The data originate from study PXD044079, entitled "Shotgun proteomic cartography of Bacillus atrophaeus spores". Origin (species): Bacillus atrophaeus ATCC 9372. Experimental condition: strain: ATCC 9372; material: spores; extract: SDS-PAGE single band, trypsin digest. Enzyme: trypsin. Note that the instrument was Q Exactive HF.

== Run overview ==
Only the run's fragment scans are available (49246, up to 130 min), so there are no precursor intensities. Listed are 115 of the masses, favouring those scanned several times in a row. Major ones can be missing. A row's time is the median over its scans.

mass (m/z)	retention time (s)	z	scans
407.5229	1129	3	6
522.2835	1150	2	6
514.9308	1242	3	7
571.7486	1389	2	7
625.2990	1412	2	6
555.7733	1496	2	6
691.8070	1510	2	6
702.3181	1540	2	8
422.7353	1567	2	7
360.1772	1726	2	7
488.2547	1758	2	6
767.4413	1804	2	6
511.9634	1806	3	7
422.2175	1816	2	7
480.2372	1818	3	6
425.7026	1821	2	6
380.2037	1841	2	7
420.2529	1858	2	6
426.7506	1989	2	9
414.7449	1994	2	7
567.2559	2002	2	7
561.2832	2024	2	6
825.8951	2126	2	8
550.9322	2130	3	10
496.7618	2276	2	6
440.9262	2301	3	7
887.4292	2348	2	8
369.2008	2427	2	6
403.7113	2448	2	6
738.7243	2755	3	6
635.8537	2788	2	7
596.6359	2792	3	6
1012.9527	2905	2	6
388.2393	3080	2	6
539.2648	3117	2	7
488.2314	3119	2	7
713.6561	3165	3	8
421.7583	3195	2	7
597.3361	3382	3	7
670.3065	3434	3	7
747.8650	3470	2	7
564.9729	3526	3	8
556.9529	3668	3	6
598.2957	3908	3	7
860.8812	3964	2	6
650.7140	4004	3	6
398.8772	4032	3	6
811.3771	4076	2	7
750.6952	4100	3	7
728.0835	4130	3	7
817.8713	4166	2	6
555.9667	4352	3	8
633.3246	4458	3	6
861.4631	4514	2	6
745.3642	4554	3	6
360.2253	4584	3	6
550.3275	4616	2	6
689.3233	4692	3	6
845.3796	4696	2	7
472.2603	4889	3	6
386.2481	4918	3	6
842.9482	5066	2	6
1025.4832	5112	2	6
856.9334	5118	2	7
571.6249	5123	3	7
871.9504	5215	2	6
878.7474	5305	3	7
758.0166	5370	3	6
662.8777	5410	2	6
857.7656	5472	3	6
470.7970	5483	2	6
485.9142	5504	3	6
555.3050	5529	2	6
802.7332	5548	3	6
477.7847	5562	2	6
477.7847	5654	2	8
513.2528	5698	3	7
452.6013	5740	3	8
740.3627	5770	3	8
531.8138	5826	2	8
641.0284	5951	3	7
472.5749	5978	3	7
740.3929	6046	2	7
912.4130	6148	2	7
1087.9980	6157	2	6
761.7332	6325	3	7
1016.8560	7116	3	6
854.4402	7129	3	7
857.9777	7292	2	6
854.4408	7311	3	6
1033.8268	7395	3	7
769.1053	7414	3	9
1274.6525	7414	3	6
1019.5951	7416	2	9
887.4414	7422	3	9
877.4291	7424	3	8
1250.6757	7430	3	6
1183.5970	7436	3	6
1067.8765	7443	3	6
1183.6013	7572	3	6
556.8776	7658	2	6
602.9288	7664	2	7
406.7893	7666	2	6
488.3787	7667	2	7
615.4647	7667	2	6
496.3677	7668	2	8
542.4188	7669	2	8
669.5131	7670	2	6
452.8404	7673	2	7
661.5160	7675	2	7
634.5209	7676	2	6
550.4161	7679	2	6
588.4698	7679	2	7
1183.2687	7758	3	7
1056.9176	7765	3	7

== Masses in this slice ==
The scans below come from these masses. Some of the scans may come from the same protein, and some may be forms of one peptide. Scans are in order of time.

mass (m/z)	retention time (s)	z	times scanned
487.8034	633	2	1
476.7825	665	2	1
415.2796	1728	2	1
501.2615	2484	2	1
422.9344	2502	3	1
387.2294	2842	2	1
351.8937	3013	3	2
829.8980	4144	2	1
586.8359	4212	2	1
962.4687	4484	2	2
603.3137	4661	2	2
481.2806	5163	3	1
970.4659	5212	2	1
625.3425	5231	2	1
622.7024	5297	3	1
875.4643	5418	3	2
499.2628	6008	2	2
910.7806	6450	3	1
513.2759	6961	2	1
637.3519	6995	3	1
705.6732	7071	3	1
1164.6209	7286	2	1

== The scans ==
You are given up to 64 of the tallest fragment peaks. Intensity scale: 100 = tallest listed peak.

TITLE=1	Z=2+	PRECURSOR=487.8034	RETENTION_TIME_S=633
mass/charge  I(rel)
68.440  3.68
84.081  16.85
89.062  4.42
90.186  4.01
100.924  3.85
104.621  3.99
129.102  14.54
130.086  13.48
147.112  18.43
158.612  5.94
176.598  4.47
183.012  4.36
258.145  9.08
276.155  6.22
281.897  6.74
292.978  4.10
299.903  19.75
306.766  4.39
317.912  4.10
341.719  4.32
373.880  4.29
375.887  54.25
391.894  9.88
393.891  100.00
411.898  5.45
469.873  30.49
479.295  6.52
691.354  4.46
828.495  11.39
Explained peaks:
147.112  y_1
276.155  y_2
828.495  b_7
129.102  y_1-H2O
130.086  y_1-NH3
258.145  y_2-H2O
341.719  b_6-NH3++
479.295  precursor-NH3++
84.081  K-NH3 immonium
Hits:
  KRITVTEK | 0.60
  something unlisted | 0.40

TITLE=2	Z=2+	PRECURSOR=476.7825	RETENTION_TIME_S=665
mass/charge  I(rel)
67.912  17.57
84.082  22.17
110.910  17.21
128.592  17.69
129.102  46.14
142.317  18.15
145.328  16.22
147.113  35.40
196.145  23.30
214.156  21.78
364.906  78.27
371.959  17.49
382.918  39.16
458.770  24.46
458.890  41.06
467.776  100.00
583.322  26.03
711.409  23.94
Explained peaks:
147.113  y_1
583.322  y_5
711.409  y_6
129.102  y_1-H2O
214.156  a_2
467.776  precursor-H2O++
84.082  K-NH3 immonium
Hits:
  QLKEHGLK | 0.90

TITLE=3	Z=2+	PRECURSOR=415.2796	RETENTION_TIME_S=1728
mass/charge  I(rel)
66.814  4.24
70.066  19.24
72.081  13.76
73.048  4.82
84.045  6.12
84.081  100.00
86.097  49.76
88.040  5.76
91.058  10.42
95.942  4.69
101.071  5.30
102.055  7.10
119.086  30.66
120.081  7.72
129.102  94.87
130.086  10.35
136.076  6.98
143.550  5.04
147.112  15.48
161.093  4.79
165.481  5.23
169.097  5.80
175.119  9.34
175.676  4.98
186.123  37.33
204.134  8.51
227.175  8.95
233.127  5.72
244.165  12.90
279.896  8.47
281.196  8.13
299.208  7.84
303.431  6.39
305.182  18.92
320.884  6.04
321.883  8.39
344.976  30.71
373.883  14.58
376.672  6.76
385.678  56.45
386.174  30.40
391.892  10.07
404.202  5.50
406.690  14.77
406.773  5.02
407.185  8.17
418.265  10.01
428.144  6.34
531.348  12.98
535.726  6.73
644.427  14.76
Explained peaks:
147.112  y_1
204.134  y_2
305.182  y_3
418.265  y_4
531.348  y_5
644.427  y_6
186.123  b_2
299.208  b_3
129.102  y_1-H2O
130.086  y_1-NH3
169.097  b_2-NH3
281.196  b_3-H2O
84.081  K-NH3 immonium
86.097  L/I immonium
Hits:
  GKLILTGK | 0.99

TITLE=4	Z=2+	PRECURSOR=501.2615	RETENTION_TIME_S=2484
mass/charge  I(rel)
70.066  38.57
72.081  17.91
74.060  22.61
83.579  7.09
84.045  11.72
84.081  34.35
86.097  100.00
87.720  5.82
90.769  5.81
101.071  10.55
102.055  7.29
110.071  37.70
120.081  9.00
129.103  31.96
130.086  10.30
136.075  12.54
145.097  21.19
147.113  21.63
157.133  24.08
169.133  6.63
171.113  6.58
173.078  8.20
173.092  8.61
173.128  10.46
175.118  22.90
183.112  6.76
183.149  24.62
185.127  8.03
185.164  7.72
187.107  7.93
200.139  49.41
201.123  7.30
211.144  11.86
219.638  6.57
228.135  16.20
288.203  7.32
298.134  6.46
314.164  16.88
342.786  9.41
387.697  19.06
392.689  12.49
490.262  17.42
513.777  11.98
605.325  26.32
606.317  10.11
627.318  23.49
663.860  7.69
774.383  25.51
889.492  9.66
Explained peaks:
175.118  y_1
490.262  y_4
627.318  y_5
314.164  y_5++
774.383  y_6
387.697  y_6++
228.135  b_2
200.139  a_2
187.107  internal VS
72.081  V immonium
84.045  E-H2O immonium
86.097  L/I immonium
102.055  E immonium
110.071  H immonium
120.081  F immonium
Hits:
  NIFHVSER | 0.98

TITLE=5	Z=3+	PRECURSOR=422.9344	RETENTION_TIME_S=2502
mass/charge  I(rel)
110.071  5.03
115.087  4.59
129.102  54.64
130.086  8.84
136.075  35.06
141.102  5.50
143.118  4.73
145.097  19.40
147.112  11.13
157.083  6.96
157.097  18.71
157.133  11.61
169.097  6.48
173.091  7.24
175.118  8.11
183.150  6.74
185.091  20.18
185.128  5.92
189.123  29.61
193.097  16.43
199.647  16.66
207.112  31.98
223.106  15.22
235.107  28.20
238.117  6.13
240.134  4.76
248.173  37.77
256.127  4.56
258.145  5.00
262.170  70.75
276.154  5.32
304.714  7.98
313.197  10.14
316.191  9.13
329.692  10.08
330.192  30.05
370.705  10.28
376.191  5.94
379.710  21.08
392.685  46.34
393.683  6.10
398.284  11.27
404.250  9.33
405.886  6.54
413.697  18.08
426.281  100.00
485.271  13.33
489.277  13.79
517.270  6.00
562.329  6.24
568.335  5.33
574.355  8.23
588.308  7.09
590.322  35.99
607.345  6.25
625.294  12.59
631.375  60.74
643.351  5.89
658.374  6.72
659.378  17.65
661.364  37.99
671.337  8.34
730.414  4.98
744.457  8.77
Explained peaks:
147.112  y_1
276.154  y_2
404.250  y_3
574.355  y_5
631.375  y_6
316.191  y_6++
744.457  y_7
313.197  b_3
426.281  b_4
262.170  b_5++
129.102  y_1-H2O
130.086  y_1-NH3
258.145  y_2-H2O
398.284  a_4
Hits:
  GRVLPIGGLKEK | 0.99

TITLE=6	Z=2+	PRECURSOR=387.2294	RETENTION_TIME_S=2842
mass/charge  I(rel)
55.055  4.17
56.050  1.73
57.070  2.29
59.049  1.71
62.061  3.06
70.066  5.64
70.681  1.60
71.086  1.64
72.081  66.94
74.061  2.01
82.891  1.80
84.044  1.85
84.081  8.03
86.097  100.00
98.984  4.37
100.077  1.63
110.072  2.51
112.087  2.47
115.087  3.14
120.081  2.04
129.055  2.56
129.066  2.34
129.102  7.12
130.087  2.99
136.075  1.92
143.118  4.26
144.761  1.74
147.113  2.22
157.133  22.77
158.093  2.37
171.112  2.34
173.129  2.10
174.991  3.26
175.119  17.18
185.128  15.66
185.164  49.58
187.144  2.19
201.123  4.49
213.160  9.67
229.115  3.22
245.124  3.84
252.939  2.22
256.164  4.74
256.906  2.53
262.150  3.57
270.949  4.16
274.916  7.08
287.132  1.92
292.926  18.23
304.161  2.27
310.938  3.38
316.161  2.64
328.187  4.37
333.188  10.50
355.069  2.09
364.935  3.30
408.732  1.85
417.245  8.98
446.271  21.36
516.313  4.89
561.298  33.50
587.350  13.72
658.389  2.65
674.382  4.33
Explained peaks:
175.119  y_1
262.150  y_2
333.188  y_3
446.271  y_4
561.298  y_5
674.382  y_6
213.160  b_2
328.187  b_3
158.093  y_1-NH3
245.124  y_2-NH3
316.161  y_3-NH3
185.164  a_2
72.081  V immonium
86.097  L/I immonium
112.087  R-NH3 immonium
Hits:
  VLDIASR | 0.99
Apparently also in the isolation window: LAAVLER (2+), giving b_2 185.128, b_3 256.164, y_2 304.161, y_3 417.245, y_4 516.313, y_5 587.350, y_6 658.389

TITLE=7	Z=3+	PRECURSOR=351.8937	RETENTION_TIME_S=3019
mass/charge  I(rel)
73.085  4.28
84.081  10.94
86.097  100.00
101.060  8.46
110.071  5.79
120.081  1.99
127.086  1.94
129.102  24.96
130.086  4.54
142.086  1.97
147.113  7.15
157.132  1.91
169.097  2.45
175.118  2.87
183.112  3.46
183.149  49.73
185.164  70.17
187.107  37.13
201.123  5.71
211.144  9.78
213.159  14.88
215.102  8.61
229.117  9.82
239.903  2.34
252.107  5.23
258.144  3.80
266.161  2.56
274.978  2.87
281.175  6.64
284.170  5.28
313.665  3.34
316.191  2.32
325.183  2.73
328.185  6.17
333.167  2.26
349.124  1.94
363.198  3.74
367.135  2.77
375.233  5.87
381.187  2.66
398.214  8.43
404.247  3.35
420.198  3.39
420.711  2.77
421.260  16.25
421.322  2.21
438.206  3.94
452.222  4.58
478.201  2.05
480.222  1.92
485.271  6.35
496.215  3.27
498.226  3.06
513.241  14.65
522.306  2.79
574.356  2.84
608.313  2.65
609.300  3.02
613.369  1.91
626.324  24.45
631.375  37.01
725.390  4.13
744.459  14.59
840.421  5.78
Relative to scan 5, the neutral mass is about 213.12 Da lighter. Shared peaks include scan 5's y_1, y_3, y_5, y_6, y_6++ and y_7. Shifted by that mass: scan 5's b_4 to 213.159 (b_2 here).
Explained peaks:
147.113  y_1
404.247  y_3
574.356  y_5
631.375  y_6
316.191  y_6++
744.459  y_7
421.260  y_8++
281.175  y_8+++
213.159  b_2
129.102  y_1-H2O
130.086  y_1-NH3
258.144  y_2-H2O
613.369  y_6-H2O
185.164  a_2
183.149  internal LP-CO
211.144  internal LP
325.183  internal PIGG
84.081  K-NH3 immonium
86.097  L/I immonium
Hits:
  VLPIGGLKEK | 0.99
Apparently also in the isolation window: VLDVLDNHK (3+), giving y_2 284.170, b_3 328.185, y_3 398.214, y_4 513.241, y_5 626.324, y_6 725.390, y_7 840.421

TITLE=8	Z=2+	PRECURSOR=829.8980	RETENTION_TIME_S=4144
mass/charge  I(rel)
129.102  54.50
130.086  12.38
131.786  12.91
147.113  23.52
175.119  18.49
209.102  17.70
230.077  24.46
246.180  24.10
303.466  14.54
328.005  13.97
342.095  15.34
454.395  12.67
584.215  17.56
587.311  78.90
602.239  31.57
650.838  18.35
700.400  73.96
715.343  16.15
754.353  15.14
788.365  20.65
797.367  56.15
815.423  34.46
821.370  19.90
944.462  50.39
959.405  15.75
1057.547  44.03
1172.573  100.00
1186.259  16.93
Explained peaks:
175.119  y_1
587.311  y_5
700.400  y_6
815.423  y_7
944.462  y_8
1057.547  y_9
1172.573  y_10
650.838  y_11++
230.077  b_2
602.239  b_5
342.095  b_3-NH3
Hits:
  DNEKDIEDIPESVR | 0.99

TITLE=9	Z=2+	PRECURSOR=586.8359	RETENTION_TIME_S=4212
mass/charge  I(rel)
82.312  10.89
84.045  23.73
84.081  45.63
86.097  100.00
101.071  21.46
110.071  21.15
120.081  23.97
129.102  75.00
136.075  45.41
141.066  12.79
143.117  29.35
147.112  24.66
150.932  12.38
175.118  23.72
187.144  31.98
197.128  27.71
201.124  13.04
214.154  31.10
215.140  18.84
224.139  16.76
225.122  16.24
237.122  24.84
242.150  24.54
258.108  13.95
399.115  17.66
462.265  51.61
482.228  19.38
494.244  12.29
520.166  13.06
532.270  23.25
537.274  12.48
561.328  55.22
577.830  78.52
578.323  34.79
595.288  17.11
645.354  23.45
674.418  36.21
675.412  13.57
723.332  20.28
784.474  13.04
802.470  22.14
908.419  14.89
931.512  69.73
Explained peaks:
175.118  y_1
462.265  y_4
561.328  y_5
674.418  y_6
802.470  y_7
931.512  y_8
242.150  b_2
784.474  y_7-H2O
224.139  b_2-H2O
225.122  b_2-NH3
482.228  b_4-NH3
101.071  a_1
214.154  a_2
577.830  precursor-H2O++
578.323  precursor-NH3++
201.124  internal VT
258.108  internal EQ
84.045  E-H2O immonium
86.097  L/I immonium
Hits:
  QLEQLVTVSR | 0.99

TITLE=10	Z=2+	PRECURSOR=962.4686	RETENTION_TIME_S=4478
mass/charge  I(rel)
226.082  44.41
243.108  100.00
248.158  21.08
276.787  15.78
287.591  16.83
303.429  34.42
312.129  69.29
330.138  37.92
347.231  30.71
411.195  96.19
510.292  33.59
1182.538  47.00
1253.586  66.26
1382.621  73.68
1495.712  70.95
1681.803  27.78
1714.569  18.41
Explained peaks:
248.158  y_2
347.231  y_3
510.292  y_4
1182.538  y_10
1253.586  y_11
1382.621  y_12
1495.712  y_13
1681.803  y_15
243.108  b_2
330.138  b_3
226.082  b_2-NH3
312.129  b_3-H2O
411.195  b_4-H2O
Hits:
  NQSVIEADQNDSLYVTK | 0.99

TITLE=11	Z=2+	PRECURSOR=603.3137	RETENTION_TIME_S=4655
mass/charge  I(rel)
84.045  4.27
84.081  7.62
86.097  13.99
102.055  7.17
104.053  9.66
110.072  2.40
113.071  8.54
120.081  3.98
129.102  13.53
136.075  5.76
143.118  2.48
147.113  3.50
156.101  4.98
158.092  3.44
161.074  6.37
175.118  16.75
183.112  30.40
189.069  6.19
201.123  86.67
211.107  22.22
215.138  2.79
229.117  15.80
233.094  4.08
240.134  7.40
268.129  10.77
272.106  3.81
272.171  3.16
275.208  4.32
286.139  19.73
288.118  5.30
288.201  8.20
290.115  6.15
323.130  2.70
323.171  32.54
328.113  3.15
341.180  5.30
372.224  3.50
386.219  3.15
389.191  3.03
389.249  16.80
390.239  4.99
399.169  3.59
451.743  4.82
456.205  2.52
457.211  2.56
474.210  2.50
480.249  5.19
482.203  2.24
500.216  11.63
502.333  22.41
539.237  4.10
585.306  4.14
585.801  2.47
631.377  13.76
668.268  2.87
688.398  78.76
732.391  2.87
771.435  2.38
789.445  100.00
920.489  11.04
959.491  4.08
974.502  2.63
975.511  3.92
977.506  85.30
Explained peaks:
175.118  y_1
288.201  y_2
389.249  y_3
502.333  y_4
631.377  y_5
688.398  y_6
789.445  y_7
920.489  y_8
977.506  y_9
229.117  b_2
286.139  b_3
158.092  y_1-NH3
372.224  y_3-NH3
771.435  y_7-H2O
386.219  y_7-H2O++
451.743  y_8-H2O++
959.491  y_9-H2O
480.249  y_9-H2O++
211.107  b_2-H2O
268.129  b_3-H2O
399.169  b_4-H2O
500.216  b_5-H2O
102.055  a_1
201.123  a_2
161.074  internal GM-CO
189.069  internal GM
215.138  internal IT
233.094  internal MT
272.106  internal GMT-H2O
288.118  internal TGE
290.115  internal GMT
84.045  E-H2O immonium
86.097  L/I immonium
104.053  M immonium
Hits:
  EVGMTGEITLR | 0.99

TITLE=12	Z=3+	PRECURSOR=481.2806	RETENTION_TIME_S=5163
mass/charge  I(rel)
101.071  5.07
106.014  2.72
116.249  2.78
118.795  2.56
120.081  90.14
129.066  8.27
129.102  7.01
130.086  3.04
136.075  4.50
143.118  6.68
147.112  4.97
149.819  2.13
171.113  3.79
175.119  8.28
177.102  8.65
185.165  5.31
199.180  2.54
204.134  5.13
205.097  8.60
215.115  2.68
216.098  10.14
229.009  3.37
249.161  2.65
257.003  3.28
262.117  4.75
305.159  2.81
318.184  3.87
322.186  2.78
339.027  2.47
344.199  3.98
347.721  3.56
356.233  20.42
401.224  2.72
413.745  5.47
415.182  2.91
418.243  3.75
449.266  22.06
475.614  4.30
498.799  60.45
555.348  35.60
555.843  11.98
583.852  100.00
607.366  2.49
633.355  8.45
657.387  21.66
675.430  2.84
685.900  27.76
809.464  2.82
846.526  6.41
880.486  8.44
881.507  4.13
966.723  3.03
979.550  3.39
Explained peaks:
175.119  y_1
356.233  y_6++
413.745  y_7++
449.266  y_8++
498.799  y_9++
555.348  y_10++
583.852  y_11++
657.387  y_12++
685.900  y_13++
129.066  b_2
215.115  y_2-NH3
347.721  y_6-NH3++
809.464  y_7-NH3
880.486  y_8-NH3
101.071  a_2
143.118  internal GL-CO
171.113  internal GL
177.102  internal GF-CO
205.097  internal GF
262.117  internal GFG
120.081  F immonium
Hits:
  AGFGLVADRPLIGR | 0.99

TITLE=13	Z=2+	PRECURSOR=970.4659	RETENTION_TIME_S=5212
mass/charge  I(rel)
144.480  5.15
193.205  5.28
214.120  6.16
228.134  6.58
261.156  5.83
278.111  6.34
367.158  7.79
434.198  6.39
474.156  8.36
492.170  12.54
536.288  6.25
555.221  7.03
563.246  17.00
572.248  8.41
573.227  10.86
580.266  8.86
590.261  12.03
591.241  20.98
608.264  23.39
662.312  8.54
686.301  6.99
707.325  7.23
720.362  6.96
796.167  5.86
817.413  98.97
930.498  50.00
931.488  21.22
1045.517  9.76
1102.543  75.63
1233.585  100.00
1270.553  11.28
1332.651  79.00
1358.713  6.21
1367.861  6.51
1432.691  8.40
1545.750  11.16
Explained peaks:
720.362  y_7
817.413  y_8
930.498  y_9
1045.517  y_10
1102.543  y_11
1233.585  y_12
1332.651  y_13
1545.750  y_15
608.264  b_6
707.325  b_7
492.170  b_5-NH3
590.261  b_6-H2O
591.241  b_6-NH3
580.266  a_6
214.120  internal NV
278.111  internal YN
434.198  internal GYNV
Hits:
  SSGYNVVMGDLPGQGTTTR | 0.90

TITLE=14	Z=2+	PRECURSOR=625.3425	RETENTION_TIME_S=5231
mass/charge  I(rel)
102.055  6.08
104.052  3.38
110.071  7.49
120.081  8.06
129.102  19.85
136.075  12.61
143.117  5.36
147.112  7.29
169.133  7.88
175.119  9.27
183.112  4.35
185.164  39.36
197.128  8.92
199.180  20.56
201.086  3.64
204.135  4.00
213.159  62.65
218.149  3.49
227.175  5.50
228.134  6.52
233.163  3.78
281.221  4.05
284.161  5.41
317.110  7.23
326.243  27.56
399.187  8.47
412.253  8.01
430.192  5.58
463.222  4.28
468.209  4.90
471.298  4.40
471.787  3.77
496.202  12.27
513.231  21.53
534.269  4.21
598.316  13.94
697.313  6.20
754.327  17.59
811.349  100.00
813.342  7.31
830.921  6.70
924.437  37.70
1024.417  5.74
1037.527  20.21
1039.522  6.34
Explained peaks:
175.119  y_1
697.313  y_6
754.327  y_7
811.349  y_8
924.437  y_9
1037.527  y_10
213.159  b_2
326.243  b_3
185.164  a_2
199.180  internal LI-CO
227.175  internal LI
228.134  internal IGG
104.052  M immonium
136.075  Y immonium
Hits:
  LVLIGGGYGNMR | 0.99

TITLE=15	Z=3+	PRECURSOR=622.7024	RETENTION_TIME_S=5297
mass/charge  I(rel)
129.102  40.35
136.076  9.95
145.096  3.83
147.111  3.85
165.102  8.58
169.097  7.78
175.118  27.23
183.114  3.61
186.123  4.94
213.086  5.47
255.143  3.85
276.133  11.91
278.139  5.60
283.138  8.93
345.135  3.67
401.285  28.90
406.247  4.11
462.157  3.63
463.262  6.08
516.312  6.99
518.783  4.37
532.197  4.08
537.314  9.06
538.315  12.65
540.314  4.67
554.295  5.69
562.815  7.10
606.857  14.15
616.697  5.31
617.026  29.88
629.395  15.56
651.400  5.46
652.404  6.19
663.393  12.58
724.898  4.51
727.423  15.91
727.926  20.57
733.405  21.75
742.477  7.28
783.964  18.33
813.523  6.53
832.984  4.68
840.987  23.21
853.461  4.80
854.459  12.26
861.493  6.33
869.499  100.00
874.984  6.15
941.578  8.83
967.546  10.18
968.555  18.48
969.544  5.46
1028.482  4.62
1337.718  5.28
Explained peaks:
175.118  y_1
401.285  y_3
516.312  y_4
629.395  y_5
742.477  y_6
813.523  y_7
941.578  y_8
606.857  y_10++
663.393  y_11++
727.423  y_12++
783.964  y_13++
840.987  y_14++
869.499  y_15++
186.123  b_2
463.262  b_8++
562.815  b_10++
733.405  b_13++
169.097  b_2-NH3
283.138  b_3-NH3
518.783  b_9-NH3++
554.295  b_10-NH3++
724.898  b_13-NH3++
616.697  precursor-H2O+++
617.026  precursor-NH3+++
727.926  y_12++ isotope
Hits:
  KGNLQIRDQAILDIIR | 0.99

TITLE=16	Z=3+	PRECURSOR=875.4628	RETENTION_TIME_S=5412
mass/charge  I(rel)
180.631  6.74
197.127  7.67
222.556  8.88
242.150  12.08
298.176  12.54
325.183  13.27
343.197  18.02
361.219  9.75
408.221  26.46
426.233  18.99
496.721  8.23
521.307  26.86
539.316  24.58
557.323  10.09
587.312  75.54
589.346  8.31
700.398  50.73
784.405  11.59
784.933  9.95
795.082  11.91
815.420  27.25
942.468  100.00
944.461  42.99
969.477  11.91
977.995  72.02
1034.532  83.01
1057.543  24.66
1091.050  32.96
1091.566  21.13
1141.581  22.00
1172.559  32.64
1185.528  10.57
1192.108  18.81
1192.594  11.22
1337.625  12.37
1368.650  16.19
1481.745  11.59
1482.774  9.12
Relative to scan 8, this peptide measures about 965.59 Da heavier. Shared peaks include scan 8's y_5, y_6, y_7, y_8, y_9 and y_10.
Explained peaks:
361.219  y_3
587.312  y_5
700.398  y_6
815.420  y_7
408.221  y_7++
944.461  y_8
1057.543  y_9
1172.559  y_10
942.468  y_16++
977.995  y_17++
1034.532  y_18++
1141.581  y_20++
1192.108  y_21++
795.082  y_21+++
242.150  b_3
343.197  b_4
557.323  b_6
784.405  b_15++
969.477  y_17-NH3++
325.183  b_4-H2O
426.233  b_5-H2O
539.316  b_6-H2O
Hits:
  AGLTTIIAPKDNEKDIEDIPESVR | 0.99

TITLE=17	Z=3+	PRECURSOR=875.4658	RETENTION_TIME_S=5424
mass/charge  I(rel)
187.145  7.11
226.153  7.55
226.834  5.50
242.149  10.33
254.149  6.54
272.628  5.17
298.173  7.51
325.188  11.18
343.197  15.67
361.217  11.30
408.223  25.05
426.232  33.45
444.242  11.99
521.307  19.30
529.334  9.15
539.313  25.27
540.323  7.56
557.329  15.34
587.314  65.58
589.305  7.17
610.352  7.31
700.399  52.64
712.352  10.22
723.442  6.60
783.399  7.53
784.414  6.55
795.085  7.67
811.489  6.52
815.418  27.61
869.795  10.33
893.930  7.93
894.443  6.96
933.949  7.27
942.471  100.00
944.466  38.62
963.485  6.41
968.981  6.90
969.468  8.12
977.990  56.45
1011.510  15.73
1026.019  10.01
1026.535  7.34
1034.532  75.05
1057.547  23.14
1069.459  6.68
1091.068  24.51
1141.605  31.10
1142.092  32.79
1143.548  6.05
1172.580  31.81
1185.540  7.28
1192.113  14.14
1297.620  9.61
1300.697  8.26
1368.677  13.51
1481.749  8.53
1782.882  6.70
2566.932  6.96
The same precursor as scan 16 and at about the same time. Shared peaks include that scan's y_9, y_10, y_16++, y_17++, y_18++, y_20++, y_21++ and y_21+++.
Explained peaks:
361.217  y_3
587.314  y_5
700.399  y_6
815.418  y_7
408.223  y_7++
944.466  y_8
1057.547  y_9
1172.580  y_10
893.930  y_15++
942.471  y_16++
977.990  y_17++
1034.532  y_18++
1091.068  y_19++
1141.605  y_20++
1192.113  y_21++
795.085  y_21+++
242.149  b_3
343.197  b_4
444.242  b_5
557.329  b_6
784.414  b_15++
933.949  y_16-NH3++
968.981  y_17-H2O++
969.468  y_17-NH3++
1026.019  y_18-NH3++
325.188  b_4-H2O
426.232  b_5-H2O
539.313  b_6-H2O
723.442  b_8-H2O
529.334  a_6
869.795  precursor-NH3+++
226.153  internal PK
Hits:
  AGLTTIIAPKDNEKDIEDIPESVR | 0.99

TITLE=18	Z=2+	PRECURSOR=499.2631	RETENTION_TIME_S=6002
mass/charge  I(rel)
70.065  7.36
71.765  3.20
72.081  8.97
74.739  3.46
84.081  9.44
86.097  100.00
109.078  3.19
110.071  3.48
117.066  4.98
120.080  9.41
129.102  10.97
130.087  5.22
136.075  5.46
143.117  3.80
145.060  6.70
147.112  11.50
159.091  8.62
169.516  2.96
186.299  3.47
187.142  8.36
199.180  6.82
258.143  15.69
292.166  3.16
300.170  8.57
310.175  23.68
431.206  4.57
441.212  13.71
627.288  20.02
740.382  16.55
Explained peaks:
147.112  y_1
310.175  y_2
441.212  y_3
627.288  y_4
740.382  y_5
145.060  b_2
258.143  b_3
129.102  y_1-H2O
130.087  y_1-NH3
292.166  y_2-H2O
117.066  a_2
300.170  internal LW
431.206  internal LWM
84.081  K-NH3 immonium
86.097  L/I immonium
136.075  Y immonium
159.091  W immonium
Hits:
  SGLLWMYK | 0.99

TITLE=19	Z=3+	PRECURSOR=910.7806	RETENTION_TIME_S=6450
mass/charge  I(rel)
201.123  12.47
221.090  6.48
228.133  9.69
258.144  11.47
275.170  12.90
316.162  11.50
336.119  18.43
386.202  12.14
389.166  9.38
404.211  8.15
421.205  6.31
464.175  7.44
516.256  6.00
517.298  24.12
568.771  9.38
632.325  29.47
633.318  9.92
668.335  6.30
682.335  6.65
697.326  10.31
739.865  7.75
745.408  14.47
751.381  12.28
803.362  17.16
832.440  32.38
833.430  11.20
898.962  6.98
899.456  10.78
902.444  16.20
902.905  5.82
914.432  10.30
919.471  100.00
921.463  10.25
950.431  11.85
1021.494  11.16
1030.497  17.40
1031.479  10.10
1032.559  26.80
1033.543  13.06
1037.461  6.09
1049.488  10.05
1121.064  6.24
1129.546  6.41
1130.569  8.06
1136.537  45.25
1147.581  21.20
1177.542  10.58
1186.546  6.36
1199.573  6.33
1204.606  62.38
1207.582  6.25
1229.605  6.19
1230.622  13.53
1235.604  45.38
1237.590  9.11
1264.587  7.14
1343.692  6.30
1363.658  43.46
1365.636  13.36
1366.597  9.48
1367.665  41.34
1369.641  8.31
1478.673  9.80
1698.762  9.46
Explained peaks:
275.170  y_2
404.211  y_3
517.298  y_4
632.325  y_5
745.408  y_6
832.440  y_7
919.471  y_8
1032.559  y_9
1147.581  y_10
1204.606  y_11
1367.665  y_12
697.326  b_6
1136.537  b_10
568.771  b_10++
1235.604  b_11
1363.658  b_12
682.335  b_12++
1698.762  b_15
258.144  y_2-NH3
386.202  y_3-H2O
902.444  y_8-NH3
1130.569  y_10-NH3
316.162  b_3-H2O
201.123  internal IS
221.090  internal YG
228.133  internal NL
336.119  internal YGD
464.175  internal QYGD
Hits:
  VSFPEHPNLDVQYGDISSIDLEQK | 0.99

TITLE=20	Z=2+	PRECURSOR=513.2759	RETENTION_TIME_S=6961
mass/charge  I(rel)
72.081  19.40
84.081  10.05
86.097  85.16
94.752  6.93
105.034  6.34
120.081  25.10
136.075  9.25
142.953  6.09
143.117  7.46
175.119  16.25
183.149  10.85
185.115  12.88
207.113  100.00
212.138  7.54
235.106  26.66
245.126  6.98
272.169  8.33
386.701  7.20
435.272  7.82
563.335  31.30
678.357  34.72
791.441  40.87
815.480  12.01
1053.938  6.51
Explained peaks:
175.119  y_1
435.272  y_3
563.335  y_4
678.357  y_5
791.441  y_6
235.106  b_2
207.113  a_2
86.097  L/I immonium
120.081  F immonium
Hits:
  SFLDQLFR | 0.99

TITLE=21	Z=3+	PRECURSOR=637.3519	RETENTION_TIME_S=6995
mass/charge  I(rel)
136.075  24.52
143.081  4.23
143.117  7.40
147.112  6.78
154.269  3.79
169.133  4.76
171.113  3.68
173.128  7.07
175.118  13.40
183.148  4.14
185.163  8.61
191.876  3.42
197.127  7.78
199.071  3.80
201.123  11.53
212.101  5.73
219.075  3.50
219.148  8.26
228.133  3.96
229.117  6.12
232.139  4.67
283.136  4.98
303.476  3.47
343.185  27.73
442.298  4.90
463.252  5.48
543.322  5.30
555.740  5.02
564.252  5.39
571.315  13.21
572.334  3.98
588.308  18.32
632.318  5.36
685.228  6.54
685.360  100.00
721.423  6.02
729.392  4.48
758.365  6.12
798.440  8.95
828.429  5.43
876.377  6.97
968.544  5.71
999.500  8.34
Explained peaks:
175.118  y_1
232.139  y_2
588.308  y_6
685.360  y_7
343.185  y_7++
798.440  y_8
968.544  y_10
143.081  b_2
758.365  b_9
999.500  b_12
283.136  b_4-H2O
143.117  internal GL-CO
171.113  internal GL
173.128  internal LS-CO
201.123  internal LS
212.101  internal PGG
228.133  internal GGL
Hits:
  AAASAGLSELAGLLPGGLEGR | 0.90

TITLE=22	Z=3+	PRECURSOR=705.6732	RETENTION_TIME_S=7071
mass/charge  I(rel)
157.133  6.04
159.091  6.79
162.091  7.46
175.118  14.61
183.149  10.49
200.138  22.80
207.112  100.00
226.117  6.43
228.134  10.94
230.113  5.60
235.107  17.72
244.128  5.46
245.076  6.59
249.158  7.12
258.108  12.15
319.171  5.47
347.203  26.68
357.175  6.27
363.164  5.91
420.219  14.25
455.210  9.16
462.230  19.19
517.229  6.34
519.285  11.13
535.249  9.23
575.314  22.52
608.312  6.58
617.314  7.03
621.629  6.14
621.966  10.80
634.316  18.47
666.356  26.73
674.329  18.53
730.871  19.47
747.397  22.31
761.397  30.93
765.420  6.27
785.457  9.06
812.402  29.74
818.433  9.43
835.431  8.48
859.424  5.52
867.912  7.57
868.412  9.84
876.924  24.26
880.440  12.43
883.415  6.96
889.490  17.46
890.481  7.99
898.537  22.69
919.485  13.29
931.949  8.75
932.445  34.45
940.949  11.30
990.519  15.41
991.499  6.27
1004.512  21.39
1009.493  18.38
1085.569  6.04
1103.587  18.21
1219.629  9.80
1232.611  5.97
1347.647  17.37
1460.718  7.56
Explained peaks:
175.118  y_1
347.203  y_3
462.230  y_4
575.314  y_5
761.397  y_6
889.490  y_7
1004.512  y_8
1103.587  y_9
1347.647  y_11
674.329  y_11++
730.871  y_12++
812.402  y_13++
876.924  y_14++
940.949  y_15++
235.107  b_2
363.164  b_3
1085.569  y_9-H2O
867.912  y_14-H2O++
868.412  y_14-NH3++
931.949  y_15-H2O++
932.445  y_15-NH3++
207.112  a_2
230.113  internal QE-CO
244.128  internal DK
245.076  internal DE
258.108  internal QE
159.091  W immonium
Hits:
  SFQEYIDEVDKWIDTAR | 0.99

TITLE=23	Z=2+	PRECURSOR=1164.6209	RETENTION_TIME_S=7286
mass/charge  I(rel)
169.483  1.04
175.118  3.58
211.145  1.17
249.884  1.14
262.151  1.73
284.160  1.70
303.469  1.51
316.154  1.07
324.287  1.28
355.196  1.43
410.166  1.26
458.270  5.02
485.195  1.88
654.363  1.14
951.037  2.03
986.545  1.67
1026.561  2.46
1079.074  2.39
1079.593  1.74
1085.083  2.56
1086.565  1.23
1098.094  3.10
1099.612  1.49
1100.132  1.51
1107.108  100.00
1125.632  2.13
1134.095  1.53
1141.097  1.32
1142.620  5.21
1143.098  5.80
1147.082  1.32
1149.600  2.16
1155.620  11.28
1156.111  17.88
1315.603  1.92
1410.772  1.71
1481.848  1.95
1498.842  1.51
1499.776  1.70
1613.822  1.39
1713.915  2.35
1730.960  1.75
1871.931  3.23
Explained peaks:
175.118  y_1
262.151  y_2
458.270  y_4
1498.842  y_15
1730.960  y_17
951.037  y_19++
986.545  y_20++
1107.108  y_23++
485.195  b_6
654.363  y_6-NH3
1026.561  y_10-NH3
1125.632  y_11-NH3
1410.772  y_14-NH3
1481.848  y_15-NH3
1713.915  y_17-NH3
1098.094  y_23-H2O++
410.166  b_5-H2O
1155.620  precursor-H2O++
1156.111  precursor-NH3++
284.160  internal PVS
Hits:
  DGPSAGITMATALVSALTGRPVSR | 0.90

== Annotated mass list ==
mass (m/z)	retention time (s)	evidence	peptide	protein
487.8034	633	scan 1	KRITVTEK (uncertain)	lon, if the peptide is right
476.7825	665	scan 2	QLKEHGLK	lon
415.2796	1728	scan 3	GKLILTGK	lon
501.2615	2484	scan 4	NIFHVSER	ABC membrane transporter (ATP-binding protein) required for cytochrome bd function (A0ABM5M2H7)
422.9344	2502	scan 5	GRVLPIGGLKEK	lon
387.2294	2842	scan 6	VLDIASR	Lysophospholipase L2 (A0ABM5M070)
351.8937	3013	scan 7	VLPIGGLKEK	lon
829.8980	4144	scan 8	DNEKDIEDIPESVR	lon
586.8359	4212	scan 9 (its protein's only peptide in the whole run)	QLEQLVTVSR	sigI (rests on one peptide)
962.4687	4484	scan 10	NQSVIEADQNDSLYVTK	Lysophospholipase L2 (A0ABM5M070)
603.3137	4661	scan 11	EVGMTGEITLR	lon
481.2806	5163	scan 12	AGFGLVADRPLIGR	NADH dehydrogenase (A0ABM5M0G5)
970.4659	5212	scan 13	SSGYNVVMGDLPGQGTTTR	Lysophospholipase L2 (A0ABM5M070)
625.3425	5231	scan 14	LVLIGGGYGNMR	NADH dehydrogenase (A0ABM5M0G5)
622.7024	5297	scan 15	KGNLQIRDQAILDIIR	lon
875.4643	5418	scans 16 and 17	AGLTTIIAPKDNEKDIEDIPESVR	lon
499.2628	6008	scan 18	SGLLWMYK	NADH dehydrogenase (A0ABM5M0G5)
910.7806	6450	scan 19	VSFPEHPNLDVQYGDISSIDLEQK	NADH dehydrogenase (A0ABM5M0G5)
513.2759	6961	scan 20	SFLDQLFR	ABC membrane transporter (ATP-binding protein) required for cytochrome bd function (A0ABM5M2H7)
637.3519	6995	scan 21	AAASAGLSELAGLLPGGLEGR	ABC membrane transporter (ATP-binding protein) required for cytochrome bd function (A0ABM5M2H7)
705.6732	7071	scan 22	SFQEYIDEVDKWIDTAR	Lysophospholipase L2 (A0ABM5M070)
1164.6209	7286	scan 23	DGPSAGITMATALVSALTGRPVSR	lon

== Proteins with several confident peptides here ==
- Scans 2, 3, 5, 7, 8, 11, 15, 16, 17 and 23: 9 peptides of Lon protease (lon, A0ABM5LZH6). These scans cover residues 509-532, 620-627, 674-720 and 727-750 of its 774 residues. Scan 1 may belong here too.
- Scans 4, 20 and 21: 3 peptides of ABC membrane transporter (ATP-binding protein) required for cytochrome bd function (BATR1942_17335, A0ABM5M2H7). These scans cover residues 91-98, 217-224 and 436-456 of its 567 residues.
- Scans 6, 10, 13 and 22: 4 peptides of Lysophospholipase L2 (BATR1942_13040, A0ABM5M070). These scans cover residues 35-53, 60-76, 125-131 and 154-170 of its 259 residues.
- Scans 12, 14, 18 and 19: 4 peptides of NADH dehydrogenase (BATR1942_13920, A0ABM5M0G5). These scans cover residues 4-15, 61-84, 324-337 and 344-351 of its 355 residues.